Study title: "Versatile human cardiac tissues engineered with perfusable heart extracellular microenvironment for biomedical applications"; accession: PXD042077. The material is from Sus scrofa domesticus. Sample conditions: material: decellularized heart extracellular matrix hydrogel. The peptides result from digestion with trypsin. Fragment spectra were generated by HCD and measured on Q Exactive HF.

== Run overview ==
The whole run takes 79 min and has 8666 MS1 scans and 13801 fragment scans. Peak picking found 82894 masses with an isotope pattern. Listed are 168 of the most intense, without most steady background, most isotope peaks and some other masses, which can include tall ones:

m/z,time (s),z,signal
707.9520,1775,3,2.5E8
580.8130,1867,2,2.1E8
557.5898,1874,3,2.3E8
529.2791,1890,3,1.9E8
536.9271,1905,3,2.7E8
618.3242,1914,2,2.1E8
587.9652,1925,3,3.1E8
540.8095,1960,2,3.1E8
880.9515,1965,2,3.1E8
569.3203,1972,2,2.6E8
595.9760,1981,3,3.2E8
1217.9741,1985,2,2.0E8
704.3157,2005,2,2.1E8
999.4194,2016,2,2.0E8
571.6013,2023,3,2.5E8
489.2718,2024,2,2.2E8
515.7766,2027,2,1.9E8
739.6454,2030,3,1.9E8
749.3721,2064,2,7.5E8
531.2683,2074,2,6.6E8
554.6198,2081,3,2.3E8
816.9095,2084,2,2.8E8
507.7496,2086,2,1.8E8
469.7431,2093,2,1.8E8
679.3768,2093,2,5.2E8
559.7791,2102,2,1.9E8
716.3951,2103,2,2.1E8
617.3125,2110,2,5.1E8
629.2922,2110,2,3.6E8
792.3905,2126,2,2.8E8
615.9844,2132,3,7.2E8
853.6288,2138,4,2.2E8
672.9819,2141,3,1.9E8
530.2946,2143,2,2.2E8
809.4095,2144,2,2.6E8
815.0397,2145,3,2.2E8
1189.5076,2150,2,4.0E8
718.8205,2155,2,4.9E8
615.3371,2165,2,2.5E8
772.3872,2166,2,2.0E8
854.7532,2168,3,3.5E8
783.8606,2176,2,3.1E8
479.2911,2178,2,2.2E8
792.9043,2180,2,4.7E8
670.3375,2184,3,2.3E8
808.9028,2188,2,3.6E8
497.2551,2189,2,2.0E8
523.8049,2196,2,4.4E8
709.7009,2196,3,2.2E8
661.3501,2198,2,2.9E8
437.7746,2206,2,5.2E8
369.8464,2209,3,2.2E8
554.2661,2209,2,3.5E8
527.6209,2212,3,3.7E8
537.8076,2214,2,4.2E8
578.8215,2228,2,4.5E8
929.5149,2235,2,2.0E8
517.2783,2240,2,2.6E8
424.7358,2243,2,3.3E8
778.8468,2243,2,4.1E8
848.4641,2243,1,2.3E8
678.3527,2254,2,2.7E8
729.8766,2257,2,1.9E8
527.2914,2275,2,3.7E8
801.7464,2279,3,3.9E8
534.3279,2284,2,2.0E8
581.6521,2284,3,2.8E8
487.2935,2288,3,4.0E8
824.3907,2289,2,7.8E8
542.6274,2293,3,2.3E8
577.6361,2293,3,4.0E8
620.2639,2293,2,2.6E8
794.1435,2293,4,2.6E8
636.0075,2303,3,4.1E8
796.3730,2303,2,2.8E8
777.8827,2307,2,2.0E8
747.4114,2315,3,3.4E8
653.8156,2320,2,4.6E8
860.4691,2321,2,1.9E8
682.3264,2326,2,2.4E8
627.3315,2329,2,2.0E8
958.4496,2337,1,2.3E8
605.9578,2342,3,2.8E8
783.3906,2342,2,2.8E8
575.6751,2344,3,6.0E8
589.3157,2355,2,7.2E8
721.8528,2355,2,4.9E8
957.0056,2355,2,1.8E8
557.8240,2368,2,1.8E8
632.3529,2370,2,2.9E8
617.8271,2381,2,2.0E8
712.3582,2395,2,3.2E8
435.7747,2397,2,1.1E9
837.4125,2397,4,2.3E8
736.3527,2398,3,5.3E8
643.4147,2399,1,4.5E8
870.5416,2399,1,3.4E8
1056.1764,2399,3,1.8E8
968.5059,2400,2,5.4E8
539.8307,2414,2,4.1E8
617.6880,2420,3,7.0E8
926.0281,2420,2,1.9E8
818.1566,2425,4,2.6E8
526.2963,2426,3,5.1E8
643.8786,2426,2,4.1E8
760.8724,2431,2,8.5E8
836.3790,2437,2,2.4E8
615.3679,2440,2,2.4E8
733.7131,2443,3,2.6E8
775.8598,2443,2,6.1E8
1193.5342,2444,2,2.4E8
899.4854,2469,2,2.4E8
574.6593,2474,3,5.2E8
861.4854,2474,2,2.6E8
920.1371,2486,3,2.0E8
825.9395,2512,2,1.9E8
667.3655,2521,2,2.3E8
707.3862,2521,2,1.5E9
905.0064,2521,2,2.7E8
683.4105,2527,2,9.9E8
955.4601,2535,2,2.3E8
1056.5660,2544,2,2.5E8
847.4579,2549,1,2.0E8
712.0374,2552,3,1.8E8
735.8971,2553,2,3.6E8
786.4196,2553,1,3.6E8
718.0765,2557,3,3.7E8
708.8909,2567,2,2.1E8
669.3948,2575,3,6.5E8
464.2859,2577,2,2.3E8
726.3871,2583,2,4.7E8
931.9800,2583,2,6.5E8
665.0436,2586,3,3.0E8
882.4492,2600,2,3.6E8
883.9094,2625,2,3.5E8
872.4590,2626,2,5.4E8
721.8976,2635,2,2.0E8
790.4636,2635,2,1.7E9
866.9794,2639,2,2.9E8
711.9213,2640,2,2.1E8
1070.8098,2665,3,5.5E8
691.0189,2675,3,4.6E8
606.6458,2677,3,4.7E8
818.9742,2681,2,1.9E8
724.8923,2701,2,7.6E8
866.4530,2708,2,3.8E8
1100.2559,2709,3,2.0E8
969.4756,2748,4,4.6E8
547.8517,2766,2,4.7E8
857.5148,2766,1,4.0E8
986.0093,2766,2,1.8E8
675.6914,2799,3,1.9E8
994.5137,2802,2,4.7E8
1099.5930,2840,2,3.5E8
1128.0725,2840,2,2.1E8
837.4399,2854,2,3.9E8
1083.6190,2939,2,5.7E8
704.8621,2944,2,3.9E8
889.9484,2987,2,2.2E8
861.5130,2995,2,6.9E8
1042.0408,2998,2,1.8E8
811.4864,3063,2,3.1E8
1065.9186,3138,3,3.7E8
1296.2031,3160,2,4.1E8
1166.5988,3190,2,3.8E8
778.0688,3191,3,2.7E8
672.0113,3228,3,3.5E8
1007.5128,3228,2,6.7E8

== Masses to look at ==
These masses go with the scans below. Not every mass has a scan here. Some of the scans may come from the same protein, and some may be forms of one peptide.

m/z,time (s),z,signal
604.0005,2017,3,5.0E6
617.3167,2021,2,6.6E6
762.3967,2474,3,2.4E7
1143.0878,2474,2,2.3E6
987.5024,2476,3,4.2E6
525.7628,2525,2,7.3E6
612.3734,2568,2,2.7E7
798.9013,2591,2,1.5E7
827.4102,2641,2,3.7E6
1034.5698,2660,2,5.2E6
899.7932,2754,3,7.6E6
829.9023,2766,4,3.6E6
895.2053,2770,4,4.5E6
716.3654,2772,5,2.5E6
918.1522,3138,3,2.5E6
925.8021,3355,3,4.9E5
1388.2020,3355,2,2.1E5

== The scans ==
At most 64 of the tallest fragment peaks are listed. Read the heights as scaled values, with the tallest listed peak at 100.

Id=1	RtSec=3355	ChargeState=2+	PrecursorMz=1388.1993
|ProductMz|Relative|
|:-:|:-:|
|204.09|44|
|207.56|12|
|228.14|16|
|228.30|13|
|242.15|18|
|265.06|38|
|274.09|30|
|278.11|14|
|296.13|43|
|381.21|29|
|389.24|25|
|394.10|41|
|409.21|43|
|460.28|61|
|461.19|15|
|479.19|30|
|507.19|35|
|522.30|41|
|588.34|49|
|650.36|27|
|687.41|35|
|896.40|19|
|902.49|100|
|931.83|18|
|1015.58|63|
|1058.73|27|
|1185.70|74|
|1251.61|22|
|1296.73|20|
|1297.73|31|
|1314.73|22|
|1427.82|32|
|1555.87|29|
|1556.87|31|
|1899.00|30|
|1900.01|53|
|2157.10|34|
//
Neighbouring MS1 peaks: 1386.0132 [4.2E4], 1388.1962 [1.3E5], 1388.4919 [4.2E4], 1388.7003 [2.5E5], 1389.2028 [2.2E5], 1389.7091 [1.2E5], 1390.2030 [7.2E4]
Labelled peaks: 228.14 (internal QV), 242.15 (internal LQ), 265.06 (b(2)+), 296.13 (b(3)-H3PO4+), 389.24 (y(3)+), 394.10 (b(3)+), 409.21 (b(4)-H3PO4+), 460.28 (y(4)+), 479.19 (a(4)+), 507.19 (b(4)+), 522.30 (b(5)-H3PO4+), 588.34 (y(5)+), 650.36 (b(6)-H3PO4+), 687.41 (y(6)+), 902.49 (y(8)+), 1015.58 (y(9)+), 1185.70 (y(11)+), 1251.61 (b(11)-H3PO4+), 1296.73 (y(12)-NH3+), 1297.73 (y(12)-NH3+ 13C), 1555.87 (y(14)+), 1556.87 (y(14)+ 13C)
Best hit: S(ph)PEILQESQQELQGLLSQVQALEK (98%)

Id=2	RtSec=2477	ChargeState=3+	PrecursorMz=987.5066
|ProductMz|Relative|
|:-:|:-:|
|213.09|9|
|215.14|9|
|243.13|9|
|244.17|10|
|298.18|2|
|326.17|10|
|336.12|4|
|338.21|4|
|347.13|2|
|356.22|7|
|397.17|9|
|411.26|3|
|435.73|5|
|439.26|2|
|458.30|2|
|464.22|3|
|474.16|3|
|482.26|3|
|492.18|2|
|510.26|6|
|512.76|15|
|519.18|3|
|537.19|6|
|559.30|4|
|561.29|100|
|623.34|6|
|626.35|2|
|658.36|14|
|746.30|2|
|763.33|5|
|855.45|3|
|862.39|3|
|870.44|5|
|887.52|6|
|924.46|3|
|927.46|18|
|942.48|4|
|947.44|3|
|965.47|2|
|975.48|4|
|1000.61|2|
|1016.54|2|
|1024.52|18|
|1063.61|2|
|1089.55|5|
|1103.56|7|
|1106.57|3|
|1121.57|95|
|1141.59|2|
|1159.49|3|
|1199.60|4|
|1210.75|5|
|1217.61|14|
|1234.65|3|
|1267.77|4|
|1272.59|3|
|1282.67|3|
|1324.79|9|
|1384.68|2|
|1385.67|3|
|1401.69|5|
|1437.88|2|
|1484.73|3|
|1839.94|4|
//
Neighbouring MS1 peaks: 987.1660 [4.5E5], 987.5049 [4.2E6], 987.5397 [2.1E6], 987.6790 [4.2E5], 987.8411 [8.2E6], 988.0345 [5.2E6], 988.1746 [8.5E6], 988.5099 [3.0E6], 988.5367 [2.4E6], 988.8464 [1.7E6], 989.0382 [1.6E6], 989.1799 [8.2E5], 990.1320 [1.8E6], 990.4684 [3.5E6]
Labelled peaks: 213.09 (internal PD), 215.14 (a(2)+), 243.13 (b(2)+), 326.17 (internal PDL), 338.21 (b(3)-H2O+), 356.22 (b(3)+), 397.17 (internal PSPD), 435.73 (y(7)++), 439.26 (internal PDLI), 464.22 (internal PPGPD), 510.26 (internal PSPDL), 512.76 (y(9)++), 559.30 (y(4)+), 561.29 (y(10)++), 623.34 (internal PSPDLI), 658.36 (y(5)+), 870.44 (y(7)+), 924.46 (b(8)-H2O+), 927.46 (y(8)+), 942.48 (b(8)+), 1024.52 (y(9)+), 1089.55 (b(9)+), 1103.56 (y(10)-H2O+), 1121.57 (y(10)+), 1199.60 (b(10)-H2O+), 1217.61 (b(10)+), 1234.65 (y(11)+), 1384.68 (b(12)-NH3+), 1385.67 (b(12)-NH3+ 13C), 1401.69 (b(12)+), 1839.94 (b(16)+)
Best hit: EILVDEKDFQPSPDLIPPGPDVQQQR (99%)

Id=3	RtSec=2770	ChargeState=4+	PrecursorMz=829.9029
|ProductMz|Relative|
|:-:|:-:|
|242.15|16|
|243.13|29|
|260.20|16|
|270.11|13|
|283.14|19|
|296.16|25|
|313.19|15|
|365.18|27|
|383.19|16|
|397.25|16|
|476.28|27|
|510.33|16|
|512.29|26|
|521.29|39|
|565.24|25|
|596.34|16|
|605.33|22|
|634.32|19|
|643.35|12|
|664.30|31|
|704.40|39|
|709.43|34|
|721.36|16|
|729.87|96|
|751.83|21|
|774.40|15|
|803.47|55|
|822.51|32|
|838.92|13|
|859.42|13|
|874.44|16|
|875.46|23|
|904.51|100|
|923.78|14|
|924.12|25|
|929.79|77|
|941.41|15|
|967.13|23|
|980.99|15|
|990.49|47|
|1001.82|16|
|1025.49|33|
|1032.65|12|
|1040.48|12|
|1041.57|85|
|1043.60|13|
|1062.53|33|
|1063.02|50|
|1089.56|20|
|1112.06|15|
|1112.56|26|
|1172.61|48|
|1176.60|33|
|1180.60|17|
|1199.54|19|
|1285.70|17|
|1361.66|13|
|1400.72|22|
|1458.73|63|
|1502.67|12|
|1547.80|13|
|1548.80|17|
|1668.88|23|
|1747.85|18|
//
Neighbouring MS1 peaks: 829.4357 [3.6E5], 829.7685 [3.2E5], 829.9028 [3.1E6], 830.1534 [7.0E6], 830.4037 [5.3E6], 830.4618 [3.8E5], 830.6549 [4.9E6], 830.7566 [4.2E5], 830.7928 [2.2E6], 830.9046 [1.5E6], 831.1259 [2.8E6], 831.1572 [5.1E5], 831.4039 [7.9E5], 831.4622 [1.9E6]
Labelled peaks: 243.13 (b(2)+), 296.16 (b(3)-H2O+), 383.19 (b(4)-H2O+), 476.28 (y(4)+), 512.29 (y(9)-H2O++), 521.29 (y(9)++), 565.24 (internal PDNTH), 605.33 (y(5)+), 643.35 (y(11)++), 664.30 (internal PDNTHV), 704.40 (y(6)+), 774.40 (y(13)++), 803.47 (y(7)+), 838.92 (y(14)++), 874.44 (y(15)++), 904.51 (y(8)+), 929.79 (y(24)+++), 980.99 (y(17)++), 1001.82 (y(26)+++), 1025.49 (y(27)+++), 1041.57 (y(9)+), 1062.53 (y(18)++), 1063.02 (y(18)++ 13C), 1112.06 (y(19)++), 1112.56 (y(19)++ 13C), 1172.61 (y(10)+), 1180.60 (y(20)++), 1285.70 (y(11)+), 1400.72 (y(12)+), 1547.80 (y(13)+), 1548.80 (y(13)+ 13C)
Best hit: EIASEPDNTHVYNVAEFDLMHTVVESLTR (99%)
Probably mixed in: IQAPSVILPLPGQSVDQLC(cam)VDLK/3 at m/z 830.79, with 242.15 (b(2)+), 260.20 (y(2)+), 313.19 (b(3)+), 596.34 (b(6)+), 634.32 (y(5)+), 709.43 (b(7)+), 822.51 (b(8)+), 990.49 (y(8)+), 1032.65 (b(10)+), 1089.56 (y(9)+), 1176.60 (y(10)+), 1458.73 (y(13)+)

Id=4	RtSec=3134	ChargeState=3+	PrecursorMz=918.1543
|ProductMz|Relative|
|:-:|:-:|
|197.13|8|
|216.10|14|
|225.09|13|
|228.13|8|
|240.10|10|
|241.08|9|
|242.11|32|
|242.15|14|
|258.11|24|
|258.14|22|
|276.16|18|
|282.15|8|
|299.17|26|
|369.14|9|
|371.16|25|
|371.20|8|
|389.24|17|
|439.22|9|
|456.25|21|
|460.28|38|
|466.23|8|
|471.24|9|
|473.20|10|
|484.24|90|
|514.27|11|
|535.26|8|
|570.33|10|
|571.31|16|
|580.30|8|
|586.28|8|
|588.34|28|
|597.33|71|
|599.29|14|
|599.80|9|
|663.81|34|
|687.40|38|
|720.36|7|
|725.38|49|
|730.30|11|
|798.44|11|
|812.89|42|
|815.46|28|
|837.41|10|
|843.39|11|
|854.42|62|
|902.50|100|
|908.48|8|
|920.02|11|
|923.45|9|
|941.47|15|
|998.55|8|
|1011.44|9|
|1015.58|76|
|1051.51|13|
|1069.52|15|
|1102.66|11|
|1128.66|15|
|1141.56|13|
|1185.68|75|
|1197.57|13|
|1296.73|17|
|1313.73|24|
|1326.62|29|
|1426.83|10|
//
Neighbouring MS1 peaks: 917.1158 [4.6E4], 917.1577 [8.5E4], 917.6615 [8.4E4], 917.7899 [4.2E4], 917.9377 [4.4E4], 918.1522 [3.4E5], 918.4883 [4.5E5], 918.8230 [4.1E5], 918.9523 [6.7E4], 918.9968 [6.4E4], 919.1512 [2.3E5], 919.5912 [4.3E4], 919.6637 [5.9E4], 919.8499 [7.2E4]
Against scan 1, the neutral mass is about 22.94 Da lighter. Recurring here: that scan's y(3)+, y(4)+, y(5)+, y(6)+, y(8)+, y(9)+ and y(11)+. Shifted by that mass: scan 1's b(2)+ to 242.11, b(3)+ to 371.16, b(4)+ to 484.24.
Labelled peaks: 216.10 (internal SQ), 228.13 (internal QV), 240.10 (internal QE-H2O), 242.11 (b(2)+), 242.15 (internal LQ), 258.11 (internal QE), 258.14 (y(2)-H2O+), 276.16 (y(2)+), 299.17 (internal LQG), 371.16 (b(3)+), 371.20 (internal LQE), 389.24 (y(3)+), 456.25 (a(4)+), 460.28 (y(4)+), 466.23 (b(4)-H2O+), 473.20 (internal QESQ), 484.24 (b(4)+), 570.33 (y(5)-H2O+), 571.31 (y(5)-NH3+), 588.34 (y(5)+), 597.33 (b(5)+), 687.40 (y(6)+), 725.38 (b(6)+), 798.44 (y(7)-NH3+), 815.46 (y(7)+), 854.42 (b(7)+), 902.50 (y(8)+), 923.45 (b(8)-H2O+), 941.47 (b(8)+), 998.55 (y(9)-NH3+), 1015.58 (y(9)+), 1051.51 (b(9)-H2O+), 1069.52 (b(9)+), 1128.66 (y(10)+), 1185.68 (y(11)+), 1197.57 (b(10)+), 1296.73 (y(12)-NH3+), 1313.73 (y(12)+), 1326.62 (b(11)+), 1426.83 (y(13)+)
Best hit: (cam)-SPEILQESQQELQGLLSQVQALEK (65%)

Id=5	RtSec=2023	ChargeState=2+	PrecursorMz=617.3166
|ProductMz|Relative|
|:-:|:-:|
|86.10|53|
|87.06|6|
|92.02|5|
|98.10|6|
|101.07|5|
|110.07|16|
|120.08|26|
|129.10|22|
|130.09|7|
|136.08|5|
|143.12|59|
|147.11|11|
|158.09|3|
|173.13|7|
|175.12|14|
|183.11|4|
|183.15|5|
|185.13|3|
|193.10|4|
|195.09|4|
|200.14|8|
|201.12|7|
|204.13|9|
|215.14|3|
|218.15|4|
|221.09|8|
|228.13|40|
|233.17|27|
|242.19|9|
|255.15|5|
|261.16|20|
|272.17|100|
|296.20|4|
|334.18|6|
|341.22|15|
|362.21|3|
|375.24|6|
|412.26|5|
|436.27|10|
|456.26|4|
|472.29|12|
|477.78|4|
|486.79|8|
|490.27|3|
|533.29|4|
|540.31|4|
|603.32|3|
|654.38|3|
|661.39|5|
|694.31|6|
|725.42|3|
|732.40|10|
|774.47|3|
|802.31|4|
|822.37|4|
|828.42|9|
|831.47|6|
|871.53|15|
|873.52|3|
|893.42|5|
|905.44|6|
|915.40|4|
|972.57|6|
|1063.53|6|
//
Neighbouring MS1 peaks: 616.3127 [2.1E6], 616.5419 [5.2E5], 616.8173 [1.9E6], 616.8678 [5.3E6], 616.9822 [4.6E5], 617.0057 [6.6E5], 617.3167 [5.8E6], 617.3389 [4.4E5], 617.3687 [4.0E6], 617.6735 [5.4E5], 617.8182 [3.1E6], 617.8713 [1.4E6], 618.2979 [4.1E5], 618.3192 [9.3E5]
Labelled peaks: 86.10 (imm(L/I)), 101.07 (imm(Q)), 136.08 (imm(Y)), 143.12 (a(1)+), 158.09 (y(1)-NH3+), 175.12 (y(1)+), 185.13 (internal LA), 200.14 (a(2)+), 228.13 (b(2)+), 255.15 (y(2)-NH3+), 272.17 (y(2)+), 341.22 (b(3)+), 412.26 (b(4)+), 540.31 (b(5)+), 694.31 (y(6)+), 822.37 (y(7)+), 893.42 (y(8)+), 1063.53 (y(10)+)
Best hit: (cam)-IGLAQYSGDPR (90%)

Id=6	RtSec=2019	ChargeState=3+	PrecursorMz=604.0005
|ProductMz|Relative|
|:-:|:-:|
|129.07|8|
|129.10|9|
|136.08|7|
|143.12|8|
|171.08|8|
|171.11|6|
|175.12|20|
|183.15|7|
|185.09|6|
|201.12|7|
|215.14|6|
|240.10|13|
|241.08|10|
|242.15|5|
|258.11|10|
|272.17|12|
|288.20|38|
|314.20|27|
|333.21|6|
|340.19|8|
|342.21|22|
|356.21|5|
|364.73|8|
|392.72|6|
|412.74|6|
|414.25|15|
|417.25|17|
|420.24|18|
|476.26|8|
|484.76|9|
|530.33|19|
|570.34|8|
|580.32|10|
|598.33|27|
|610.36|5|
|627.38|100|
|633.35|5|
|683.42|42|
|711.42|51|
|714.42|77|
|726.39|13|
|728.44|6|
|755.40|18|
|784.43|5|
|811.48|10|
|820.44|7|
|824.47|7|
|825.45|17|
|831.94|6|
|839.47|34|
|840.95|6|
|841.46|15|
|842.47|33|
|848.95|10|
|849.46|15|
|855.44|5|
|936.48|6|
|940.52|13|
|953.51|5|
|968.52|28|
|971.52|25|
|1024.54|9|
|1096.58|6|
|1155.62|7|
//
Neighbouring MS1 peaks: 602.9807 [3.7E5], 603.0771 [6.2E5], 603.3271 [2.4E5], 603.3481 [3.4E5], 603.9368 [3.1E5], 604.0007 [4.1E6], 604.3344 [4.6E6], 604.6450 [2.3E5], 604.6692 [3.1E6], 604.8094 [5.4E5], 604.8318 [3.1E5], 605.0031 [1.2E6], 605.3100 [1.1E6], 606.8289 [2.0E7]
Labelled peaks: 143.12 (a(2)+), 171.11 (b(2)+), 175.12 (y(1)+), 185.09 (internal PS), 201.12 (internal SI), 240.10 (internal QE-H2O), 242.15 (internal IQ), 258.11 (internal QE), 288.20 (y(2)+), 314.20 (y(5)++), 340.19 (internal PLE), 356.21 (b(7)++), 412.74 (y(7)-H2O++), 414.25 (b(4)+), 417.25 (y(3)+), 420.24 (b(8)++), 484.76 (b(9)++), 530.33 (y(4)+), 570.34 (a(6)+), 580.32 (b(6)-H2O+), 598.33 (b(6)+), 610.36 (y(5)-NH3+), 627.38 (y(5)+), 683.42 (a(7)+), 711.42 (b(7)+), 714.42 (y(6)+), 811.48 (a(8)+), 820.44 (y(14)++), 824.47 (y(7)-H2O+), 825.45 (y(7)-NH3+), 839.47 (b(8)+), 842.47 (y(7)+), 848.95 (y(15)++), 849.46 (y(15)++ 13C), 940.52 (a(9)+), 953.51 (y(8)-H2O+), 968.52 (b(9)+), 971.52 (y(8)+), 1096.58 (b(10)+)
Best hit: LGSRPSIQEQSPLELR (99%)

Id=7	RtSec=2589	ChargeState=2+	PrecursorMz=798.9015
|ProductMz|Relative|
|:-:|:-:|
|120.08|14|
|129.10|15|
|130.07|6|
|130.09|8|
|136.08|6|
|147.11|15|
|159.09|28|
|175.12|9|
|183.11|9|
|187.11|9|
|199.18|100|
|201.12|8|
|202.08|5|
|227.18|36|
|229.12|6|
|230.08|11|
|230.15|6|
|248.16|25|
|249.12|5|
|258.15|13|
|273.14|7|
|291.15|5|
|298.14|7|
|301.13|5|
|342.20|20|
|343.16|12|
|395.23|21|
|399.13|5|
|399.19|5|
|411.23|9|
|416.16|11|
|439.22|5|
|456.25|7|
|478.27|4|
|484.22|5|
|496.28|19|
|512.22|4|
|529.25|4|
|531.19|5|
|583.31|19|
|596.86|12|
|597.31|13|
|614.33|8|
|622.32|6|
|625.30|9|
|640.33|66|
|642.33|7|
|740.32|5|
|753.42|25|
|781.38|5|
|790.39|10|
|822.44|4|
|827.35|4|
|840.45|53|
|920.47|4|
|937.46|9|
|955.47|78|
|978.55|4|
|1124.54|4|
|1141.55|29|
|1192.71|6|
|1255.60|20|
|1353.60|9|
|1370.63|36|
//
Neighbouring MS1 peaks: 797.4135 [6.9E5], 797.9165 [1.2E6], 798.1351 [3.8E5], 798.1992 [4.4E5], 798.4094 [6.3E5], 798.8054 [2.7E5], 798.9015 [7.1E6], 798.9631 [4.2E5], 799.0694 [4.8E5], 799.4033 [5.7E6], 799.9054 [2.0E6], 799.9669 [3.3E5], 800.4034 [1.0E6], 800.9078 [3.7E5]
Labelled peaks: 120.08 (imm(F)), 129.10 (y(1)-H2O+), 130.09 (y(1)-NH3+), 147.11 (y(1)+), 159.09 (imm(W)), 183.11 (internal SL-H2O), 199.18 (a(2)+), 201.12 (internal SL), 202.08 (internal DN-CO), 227.18 (b(2)+), 229.12 (internal LD), 230.08 (internal DN), 230.15 (y(2)-H2O+), 248.16 (y(2)+), 249.12 (internal TF), 258.15 (internal SLG), 273.14 (internal NW-CO), 301.13 (internal NW), 342.20 (b(3)+), 343.16 (internal LDN), 395.23 (y(3)+), 416.16 (internal DNW), 439.22 (b(4)-NH3+), 456.25 (b(4)+), 478.27 (y(4)-H2O+), 496.28 (y(4)+), 529.25 (internal LDNW), 531.19 (internal DNWD), 583.31 (y(5)+), 614.33 (a(5)+), 622.32 (y(6)-H2O+), 625.30 (b(5)-NH3+), 640.33 (y(6)+), 642.33 (b(5)+), 740.32 (b(6)-NH3+), 753.42 (y(7)+), 790.39 (parent-NH3++), 822.44 (y(8)-H2O+), 827.35 (b(7)-NH3+), 840.45 (y(8)+), 937.46 (y(9)-H2O+), 955.47 (y(9)+), 1141.55 (y(10)+), 1255.60 (y(11)+), 1353.60 (y(12)-NH3+), 1370.63 (y(12)+)
Best hit: LLDNWDSLGSTFTK (99%)

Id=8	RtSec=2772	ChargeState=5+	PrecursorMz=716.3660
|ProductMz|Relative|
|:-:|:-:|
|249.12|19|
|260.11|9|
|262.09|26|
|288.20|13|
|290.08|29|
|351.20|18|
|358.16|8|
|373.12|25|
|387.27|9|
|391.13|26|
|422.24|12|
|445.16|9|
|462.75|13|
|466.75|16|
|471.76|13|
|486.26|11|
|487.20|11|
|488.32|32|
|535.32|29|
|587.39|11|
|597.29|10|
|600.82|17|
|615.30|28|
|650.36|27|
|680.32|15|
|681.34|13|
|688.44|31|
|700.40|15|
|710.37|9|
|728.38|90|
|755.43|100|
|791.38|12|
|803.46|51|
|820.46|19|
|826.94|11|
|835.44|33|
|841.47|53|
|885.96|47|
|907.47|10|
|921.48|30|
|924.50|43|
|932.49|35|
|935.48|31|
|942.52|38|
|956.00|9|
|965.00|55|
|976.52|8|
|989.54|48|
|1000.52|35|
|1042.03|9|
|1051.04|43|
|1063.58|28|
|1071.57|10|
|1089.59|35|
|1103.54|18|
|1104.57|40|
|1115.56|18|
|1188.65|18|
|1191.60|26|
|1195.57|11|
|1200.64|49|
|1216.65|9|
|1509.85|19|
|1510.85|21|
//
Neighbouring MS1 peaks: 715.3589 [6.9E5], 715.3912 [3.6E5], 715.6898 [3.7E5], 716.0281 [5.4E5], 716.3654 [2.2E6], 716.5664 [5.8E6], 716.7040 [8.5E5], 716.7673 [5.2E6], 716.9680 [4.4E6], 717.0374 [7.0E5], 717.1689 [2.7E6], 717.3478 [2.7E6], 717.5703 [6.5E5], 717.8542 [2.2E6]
Labelled peaks: 249.12 (internal TF), 260.11 (internal VC(cam)), 262.09 (internal TC(cam)), 290.08 (internal C(cam)E), 351.20 (y(3)+), 358.16 (internal IED), 373.12 (internal C(cam)ET-H2O), 391.13 (internal C(cam)ET), 422.24 (y(4)+), 462.75 (b(8)-H2O++), 471.76 (b(8)++), 486.26 (b(4)+), 487.20 (internal IEDE), 535.32 (y(5)+), 597.29 (b(5)-H2O+), 600.82 (y(11)++), 615.30 (b(5)+), 650.36 (y(6)+), 710.37 (b(6)-H2O+), 728.38 (b(6)+), 755.43 (y(14)++), 820.46 (y(8)+), 835.44 (y(15)++), 841.47 (b(7)+), 885.96 (y(16)++), 921.48 (y(17)++), 924.50 (b(8)-H2O+), 935.48 (y(9)+), 942.52 (b(8)+), 956.00 (y(18)-H2O++), 965.00 (y(18)++), 1000.52 (y(19)++), 1042.03 (y(20)-H2O++), 1051.04 (y(20)++), 1063.58 (y(10)+), 1071.57 (b(9)-H2O+), 1089.59 (b(9)+), 1115.56 (y(21)++), 1188.65 (b(10)+), 1195.57 (y(22)++), 1200.64 (y(11)+), 1509.85 (y(14)+), 1510.85 (y(14)+ 13C)
Best hit: KIEDELITFVC(cam)ETASATC(cam)PLVHKDGIDLAGFK (99%)

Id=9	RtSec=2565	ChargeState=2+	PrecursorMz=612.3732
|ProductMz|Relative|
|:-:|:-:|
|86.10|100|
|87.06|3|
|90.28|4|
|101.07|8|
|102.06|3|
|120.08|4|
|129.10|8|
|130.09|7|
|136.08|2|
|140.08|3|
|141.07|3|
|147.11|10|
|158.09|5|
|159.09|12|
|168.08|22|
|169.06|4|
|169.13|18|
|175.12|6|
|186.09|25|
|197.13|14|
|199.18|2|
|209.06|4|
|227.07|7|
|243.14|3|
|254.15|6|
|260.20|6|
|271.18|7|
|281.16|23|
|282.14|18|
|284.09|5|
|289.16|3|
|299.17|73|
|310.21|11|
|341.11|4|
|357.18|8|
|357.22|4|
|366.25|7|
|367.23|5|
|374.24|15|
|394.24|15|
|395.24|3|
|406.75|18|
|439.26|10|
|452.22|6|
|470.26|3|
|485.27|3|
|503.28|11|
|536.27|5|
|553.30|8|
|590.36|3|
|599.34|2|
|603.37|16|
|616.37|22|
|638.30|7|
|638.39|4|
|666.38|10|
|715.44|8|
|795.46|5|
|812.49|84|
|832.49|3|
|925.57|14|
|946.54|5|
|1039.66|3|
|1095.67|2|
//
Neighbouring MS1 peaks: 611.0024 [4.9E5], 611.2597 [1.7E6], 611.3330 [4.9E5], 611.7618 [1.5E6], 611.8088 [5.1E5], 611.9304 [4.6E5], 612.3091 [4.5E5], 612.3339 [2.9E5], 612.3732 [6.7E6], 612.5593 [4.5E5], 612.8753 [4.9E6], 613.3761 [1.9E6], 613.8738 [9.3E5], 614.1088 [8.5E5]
Labelled peaks: 86.10 (imm(L/I)), 87.06 (imm(N)), 101.07 (a(1)+), 102.06 (imm(E)), 129.10 (y(1)-H2O+), 130.09 (y(1)-NH3+), 147.11 (y(1)+), 158.09 (a(2)+), 168.08 (b(2)-H2O+), 169.06 (b(2)-NH3+), 169.13 (internal PV-CO), 186.09 (b(2)+), 197.13 (internal PV), 243.14 (internal LE), 260.20 (y(2)+), 271.18 (a(3)+), 281.16 (b(3)-H2O+), 282.14 (b(3)-NH3+), 299.17 (b(3)+), 310.21 (internal LPV), 357.18 (internal LEN), 357.22 (y(3)-NH3+), 374.24 (y(3)+), 394.24 (b(4)-H2O+), 406.75 (y(7)++), 439.26 (internal PVLE), 470.26 (internal LENL), 485.27 (y(4)-H2O+), 503.28 (y(4)+), 553.30 (internal PVLEN), 590.36 (b(6)-H2O+), 599.34 (y(5)-NH3+), 603.37 (parent-H2O++), 616.37 (y(5)+), 666.38 (internal PVLENL), 715.44 (y(6)+), 795.46 (y(7)-NH3+), 812.49 (y(7)+), 832.49 (b(8)-H2O+), 925.57 (y(8)+), 946.54 (b(9)-H2O+), 1095.67 (y(10)+)
Best hit: QGLLPVLENLK (99%)

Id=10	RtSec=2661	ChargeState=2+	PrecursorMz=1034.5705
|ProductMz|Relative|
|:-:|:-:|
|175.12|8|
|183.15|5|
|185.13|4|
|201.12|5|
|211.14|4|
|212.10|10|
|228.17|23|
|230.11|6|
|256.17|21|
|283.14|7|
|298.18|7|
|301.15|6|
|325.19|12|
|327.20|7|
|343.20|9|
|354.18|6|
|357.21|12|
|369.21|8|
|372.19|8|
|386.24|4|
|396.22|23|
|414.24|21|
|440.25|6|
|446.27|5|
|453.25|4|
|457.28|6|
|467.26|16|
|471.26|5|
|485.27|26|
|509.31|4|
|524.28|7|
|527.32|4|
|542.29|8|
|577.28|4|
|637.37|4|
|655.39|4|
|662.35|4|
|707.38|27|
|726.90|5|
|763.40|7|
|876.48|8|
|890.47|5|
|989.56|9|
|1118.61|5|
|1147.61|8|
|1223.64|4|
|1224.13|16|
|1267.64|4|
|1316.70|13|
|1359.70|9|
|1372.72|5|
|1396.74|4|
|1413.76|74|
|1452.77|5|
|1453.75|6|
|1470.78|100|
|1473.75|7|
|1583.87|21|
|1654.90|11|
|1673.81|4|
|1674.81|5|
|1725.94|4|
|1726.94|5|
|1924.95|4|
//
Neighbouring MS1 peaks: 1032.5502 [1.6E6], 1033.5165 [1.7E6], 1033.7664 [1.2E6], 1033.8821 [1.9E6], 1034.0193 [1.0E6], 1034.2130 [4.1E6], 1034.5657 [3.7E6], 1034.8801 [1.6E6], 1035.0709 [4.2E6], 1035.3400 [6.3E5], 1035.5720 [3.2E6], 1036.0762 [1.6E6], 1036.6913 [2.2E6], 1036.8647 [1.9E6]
Labelled peaks: 175.12 (y(1)+), 185.13 (internal AL), 201.12 (internal VT), 212.10 (b(3)-H2O+), 230.11 (b(3)+), 256.17 (internal ALA), 325.19 (b(4)-H2O+), 327.20 (internal ALAA), 343.20 (b(4)+), 386.24 (a(5)+), 396.22 (b(5)-H2O+), 414.24 (b(5)+), 446.27 (y(4)+), 457.28 (a(6)+), 467.26 (b(6)-H2O+), 485.27 (b(6)+), 662.35 (y(6)+), 707.38 (y(13)++), 763.40 (y(7)+), 876.48 (y(8)+), 989.56 (y(9)+), 1118.61 (y(10)+), 1316.70 (y(12)+), 1396.74 (y(13)-NH3+), 1413.76 (y(13)+), 1452.77 (y(14)-H2O+), 1453.75 (y(14)-NH3+), 1470.78 (y(14)+), 1583.87 (y(15)+), 1654.90 (y(16)+), 1725.94 (y(17)+), 1726.94 (y(17)+ 13C)
Best hit: ASALAAIGPPTELLTSEVTAR (99%)

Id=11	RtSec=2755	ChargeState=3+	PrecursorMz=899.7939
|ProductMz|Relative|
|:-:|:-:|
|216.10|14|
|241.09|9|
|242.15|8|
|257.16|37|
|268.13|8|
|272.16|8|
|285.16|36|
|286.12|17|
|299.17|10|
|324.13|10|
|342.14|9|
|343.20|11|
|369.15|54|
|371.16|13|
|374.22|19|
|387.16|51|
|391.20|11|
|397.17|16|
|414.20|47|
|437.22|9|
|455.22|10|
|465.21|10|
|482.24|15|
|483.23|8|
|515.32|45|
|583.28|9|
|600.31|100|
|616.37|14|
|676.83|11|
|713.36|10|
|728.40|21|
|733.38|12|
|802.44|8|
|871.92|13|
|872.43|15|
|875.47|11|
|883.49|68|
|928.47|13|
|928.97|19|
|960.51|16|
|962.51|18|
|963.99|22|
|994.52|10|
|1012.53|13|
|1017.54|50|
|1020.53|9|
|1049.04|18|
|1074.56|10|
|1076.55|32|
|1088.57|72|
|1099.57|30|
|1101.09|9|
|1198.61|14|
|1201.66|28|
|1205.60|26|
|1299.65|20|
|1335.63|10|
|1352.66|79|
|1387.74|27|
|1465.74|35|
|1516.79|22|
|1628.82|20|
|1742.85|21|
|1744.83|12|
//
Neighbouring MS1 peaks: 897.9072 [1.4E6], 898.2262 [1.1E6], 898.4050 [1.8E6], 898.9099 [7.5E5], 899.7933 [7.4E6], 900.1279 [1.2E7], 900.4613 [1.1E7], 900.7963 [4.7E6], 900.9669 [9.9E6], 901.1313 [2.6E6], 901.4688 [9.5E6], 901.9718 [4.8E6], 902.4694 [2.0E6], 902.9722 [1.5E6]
Labelled peaks: 216.10 (internal NT), 242.15 (internal GLA), 272.16 (internal LTG), 286.12 (b(3)+), 299.17 (internal ALN), 343.20 (internal TGLA), 369.15 (b(4)-H2O+), 374.22 (y(4)+), 387.16 (b(4)+), 391.20 (internal LNY), 482.24 (b(5)-H2O+), 483.23 (b(5)-NH3+), 583.28 (b(6)-H2O+), 600.31 (y(6)+), 676.83 (y(12)++), 728.40 (y(7)+), 733.38 (y(13)++), 871.92 (y(15)++), 872.43 (y(15)++ 13C), 875.47 (y(8)+), 928.47 (y(16)++), 928.97 (y(16)++ 13C), 962.51 (y(9)+), 963.99 (y(17)++), 1020.53 (y(18)++), 1049.04 (y(19)++), 1076.55 (y(10)+), 1099.57 (y(20)++), 1205.60 (y(11)+), 1335.63 (y(12)-NH3+), 1352.66 (y(12)+), 1465.74 (y(13)+), 1628.82 (y(14)+), 1742.85 (y(15)+)
Best hit: (cam)-GGNTLTGLALNYIFENSFKPEAGAR (65%)

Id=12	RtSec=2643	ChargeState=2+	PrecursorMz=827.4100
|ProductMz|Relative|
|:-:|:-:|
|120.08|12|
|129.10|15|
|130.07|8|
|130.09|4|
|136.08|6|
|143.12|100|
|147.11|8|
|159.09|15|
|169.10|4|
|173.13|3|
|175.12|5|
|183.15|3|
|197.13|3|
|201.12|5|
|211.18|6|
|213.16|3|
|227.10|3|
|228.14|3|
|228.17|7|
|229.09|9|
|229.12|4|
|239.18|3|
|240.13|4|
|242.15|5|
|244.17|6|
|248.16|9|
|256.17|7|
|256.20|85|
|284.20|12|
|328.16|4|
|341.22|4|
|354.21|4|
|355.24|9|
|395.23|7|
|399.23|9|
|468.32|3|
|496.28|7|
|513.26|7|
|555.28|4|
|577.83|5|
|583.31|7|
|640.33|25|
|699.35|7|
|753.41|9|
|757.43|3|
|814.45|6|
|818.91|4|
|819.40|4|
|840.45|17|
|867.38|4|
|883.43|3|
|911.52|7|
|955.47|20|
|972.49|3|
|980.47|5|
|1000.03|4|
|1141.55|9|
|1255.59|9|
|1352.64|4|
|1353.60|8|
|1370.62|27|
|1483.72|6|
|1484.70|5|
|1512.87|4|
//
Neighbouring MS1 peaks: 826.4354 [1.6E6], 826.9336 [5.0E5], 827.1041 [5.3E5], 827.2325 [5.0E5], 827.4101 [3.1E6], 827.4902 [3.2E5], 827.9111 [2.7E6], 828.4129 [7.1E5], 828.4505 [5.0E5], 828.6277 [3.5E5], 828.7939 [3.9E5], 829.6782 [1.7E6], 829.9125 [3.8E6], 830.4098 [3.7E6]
Relative to scan 7, the neutral mass is about 57.02 Da heavier. Recurring here: scan 7's y(5)+, y(6)+, y(7)+, y(8)+, y(9)+, y(10)+, y(11)+ and y(12)+. Shifted by that mass: scan 7's b(2)+ to 284.20, b(3)+ to 399.23, b(4)+ to 513.26, b(5)+ to 699.35.
Labelled peaks: 120.08 (imm(F)), 129.10 (y(1)-H2O+), 130.09 (y(1)-NH3+), 143.12 (a(1)+), 147.11 (y(1)+), 159.09 (imm(W)), 173.13 (internal SL-CO), 201.12 (internal SL), 229.12 (internal LD), 248.16 (y(2)+), 256.20 (a(2)+), 284.20 (b(2)+), 395.23 (y(3)+), 399.23 (b(3)+), 496.28 (y(4)+), 513.26 (b(4)+), 583.31 (y(5)+), 640.33 (y(6)+), 699.35 (b(5)+), 753.41 (y(7)+), 818.91 (parent-NH3++), 840.45 (y(8)+), 955.47 (y(9)+), 1141.55 (y(10)+), 1255.59 (y(11)+), 1353.60 (y(12)-NH3+), 1370.62 (y(12)+), 1483.72 (y(13)+)
Best hit: (cam)-LLDNWDSLGSTFTK (80%)

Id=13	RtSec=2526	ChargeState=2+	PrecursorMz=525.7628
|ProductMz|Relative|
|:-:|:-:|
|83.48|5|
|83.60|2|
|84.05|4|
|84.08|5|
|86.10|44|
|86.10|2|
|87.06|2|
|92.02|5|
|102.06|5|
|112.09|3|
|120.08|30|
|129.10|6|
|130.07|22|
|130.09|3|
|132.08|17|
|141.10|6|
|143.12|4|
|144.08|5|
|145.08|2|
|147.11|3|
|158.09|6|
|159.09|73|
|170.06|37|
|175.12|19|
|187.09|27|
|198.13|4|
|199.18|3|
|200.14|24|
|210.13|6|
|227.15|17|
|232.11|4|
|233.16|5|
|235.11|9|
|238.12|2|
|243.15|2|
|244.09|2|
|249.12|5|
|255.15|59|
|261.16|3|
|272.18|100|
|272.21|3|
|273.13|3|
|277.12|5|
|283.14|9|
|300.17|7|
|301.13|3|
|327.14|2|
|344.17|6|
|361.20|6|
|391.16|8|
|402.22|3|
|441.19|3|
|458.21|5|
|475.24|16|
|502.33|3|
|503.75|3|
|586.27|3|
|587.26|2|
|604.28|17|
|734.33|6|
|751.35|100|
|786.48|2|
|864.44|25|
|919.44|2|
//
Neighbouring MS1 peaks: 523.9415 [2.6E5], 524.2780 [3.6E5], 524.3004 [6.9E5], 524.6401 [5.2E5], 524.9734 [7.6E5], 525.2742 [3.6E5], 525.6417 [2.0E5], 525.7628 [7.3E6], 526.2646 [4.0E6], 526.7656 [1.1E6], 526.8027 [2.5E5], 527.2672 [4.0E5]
Labelled peaks: 84.05 (imm(E-H2O)), 86.10 (imm(L/I)), 87.06 (imm(N)), 102.06 (imm(E)), 112.09 (imm(R-NH3)), 120.08 (imm(F)), 158.09 (y(1)-NH3+), 159.09 (imm(W)), 175.12 (y(1)+), 233.16 (internal IF-CO), 244.09 (internal EN), 249.12 (internal FE-CO), 261.16 (internal IF), 272.18 (a(2)+), 273.13 (internal NW-CO), 277.12 (internal FE), 300.17 (b(2)+), 301.13 (internal NW), 344.17 (y(2)-NH3+), 361.20 (y(2)+), 391.16 (internal FEN), 458.21 (y(3)-NH3+), 475.24 (y(3)+), 586.27 (y(4)-H2O+), 604.28 (y(4)+), 734.33 (y(5)-NH3+), 751.35 (y(5)+), 864.44 (y(6)+)
Best hit: WIFENWR (99%)

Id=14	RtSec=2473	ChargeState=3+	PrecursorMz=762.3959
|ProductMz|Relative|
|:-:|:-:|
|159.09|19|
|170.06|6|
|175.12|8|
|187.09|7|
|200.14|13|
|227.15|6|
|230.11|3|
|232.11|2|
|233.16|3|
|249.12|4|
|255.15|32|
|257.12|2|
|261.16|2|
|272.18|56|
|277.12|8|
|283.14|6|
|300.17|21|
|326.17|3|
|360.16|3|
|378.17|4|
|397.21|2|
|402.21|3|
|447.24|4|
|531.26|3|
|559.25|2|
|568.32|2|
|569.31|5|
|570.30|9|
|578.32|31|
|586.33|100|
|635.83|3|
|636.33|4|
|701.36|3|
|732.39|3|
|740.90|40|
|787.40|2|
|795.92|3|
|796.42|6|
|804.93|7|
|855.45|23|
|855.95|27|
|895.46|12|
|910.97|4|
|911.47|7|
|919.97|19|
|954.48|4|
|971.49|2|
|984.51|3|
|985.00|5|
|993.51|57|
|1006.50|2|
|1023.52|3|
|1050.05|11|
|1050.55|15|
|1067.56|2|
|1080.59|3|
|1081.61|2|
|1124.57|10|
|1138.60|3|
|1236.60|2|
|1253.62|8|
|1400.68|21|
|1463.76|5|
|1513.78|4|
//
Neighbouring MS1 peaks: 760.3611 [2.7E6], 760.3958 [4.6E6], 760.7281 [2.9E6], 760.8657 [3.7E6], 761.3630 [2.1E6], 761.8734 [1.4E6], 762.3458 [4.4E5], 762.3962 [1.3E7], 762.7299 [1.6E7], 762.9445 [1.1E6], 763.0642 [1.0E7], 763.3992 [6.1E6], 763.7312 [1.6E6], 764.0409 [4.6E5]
Labelled peaks: 159.09 (imm(W)), 175.12 (y(1)+), 230.11 (internal TQ), 233.16 (internal LF-CO), 249.12 (internal FE-CO), 261.16 (internal LF), 272.18 (a(2)+), 277.12 (internal FE), 300.17 (b(2)+), 326.17 (internal PLD), 360.16 (internal FET-H2O), 378.17 (internal FET), 397.21 (internal PLDA), 447.24 (b(3)+), 568.32 (y(5)-H2O+), 569.31 (y(5)-NH3+), 578.32 (y(10)++), 586.33 (y(5)+), 635.83 (y(11)++), 636.33 (y(11)++ 13C), 701.36 (y(6)+), 732.39 (y(13)-NH3++), 740.90 (y(13)++), 795.92 (y(14)-H2O++), 796.42 (y(14)-NH3++), 804.93 (y(14)++), 855.45 (y(15)++), 855.95 (y(15)++ 13C), 910.97 (y(16)-H2O++), 911.47 (y(16)-NH3++), 919.97 (y(16)++), 954.48 (y(8)-NH3+), 984.51 (y(17)-H2O++), 985.00 (y(17)-NH3++), 993.51 (y(17)++), 1006.50 (b(17)++), 1050.05 (y(18)++), 1050.55 (y(18)++ 13C), 1067.56 (y(9)-NH3+), 1138.60 (y(10)-NH3+), 1253.62 (y(11)-NH3+), 1463.76 (y(13)-NH3+)
Best hit: WLFETQPLDAINRDPSQVR (99%)

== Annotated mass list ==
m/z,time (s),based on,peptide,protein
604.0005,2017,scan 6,LGSRPSIQEQSPLELR,XIRP1
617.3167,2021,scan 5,(cam)-IGLAQYSGDPR,Collagen alpha-1(XIV) chain (A0A480LFD9)
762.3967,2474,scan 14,WLFETQPLDAINRDPSQVR,XIRP1
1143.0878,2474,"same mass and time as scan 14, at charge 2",WLFETQPLDAINRDPSQVR,XIRP1
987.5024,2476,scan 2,EILVDEKDFQPSPDLIPPGPDVQQQR,XIRP1
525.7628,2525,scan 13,WIFENWR,XIRP1
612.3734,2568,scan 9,QGLLPVLENLK,APOA1
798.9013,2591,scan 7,LLDNWDSLGSTFTK,APOA1
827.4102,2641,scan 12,(cam)-LLDNWDSLGSTFTK (uncertain),"APOA1, if the peptide is right"
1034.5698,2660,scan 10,ASALAAIGPPTELLTSEVTAR,Collagen alpha-1(XIV) chain (A0A480LFD9)
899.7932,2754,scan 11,(cam)-GGNTLTGLALNYIFENSFKPEAGAR (uncertain),"Collagen alpha-1(XIV) chain (A0A480LFD9), if the peptide is right"
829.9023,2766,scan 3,EIASEPDNTHVYNVAEFDLMHTVVESLTR,Collagen alpha-1(XIV) chain (A0A480LFD9)
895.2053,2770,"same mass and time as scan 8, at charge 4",KIEDELITFVC(cam)ETASATC(cam)PLVHKDGIDLAGFK,Collagen alpha-1(XIV) chain (A0A480LFD9)
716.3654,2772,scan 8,KIEDELITFVC(cam)ETASATC(cam)PLVHKDGIDLAGFK,Collagen alpha-1(XIV) chain (A0A480LFD9)
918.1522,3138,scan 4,(cam)-SPEILQESQQELQGLLSQVQALEK (uncertain),"a variant or close relative of XIRP1, if the peptide is right"
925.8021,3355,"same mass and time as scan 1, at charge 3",S(ph)PEILQESQQELQGLLSQVQALEK,a variant or close relative of XIRP1
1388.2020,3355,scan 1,S(ph)PEILQESQQELQGLLSQVQALEK,a variant or close relative of XIRP1

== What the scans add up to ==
- Scans 1, 2, 6, 13 and 14: 5 peptides of Xin actin binding repeat containing 1 (XIRP1, A0A8D1GT57) or of its close relatives. Scan 4 may belong here too.
- Scans 3, 5, 8 and 10: 4 peptides of Collagen alpha-1(XIV) chain (A0A480LFD9). These scans cover residues 216-226, 323-351, 366-386 and 1219-1250 of its 1799 residues. Scan 11 may belong here too.
- Scans 7 and 9: 2 peptides of Apolipoprotein A-I (APOA1, P18648). These scans cover residues 69-82 and 238-248 of its 265 residues. Scan 12 may belong here too.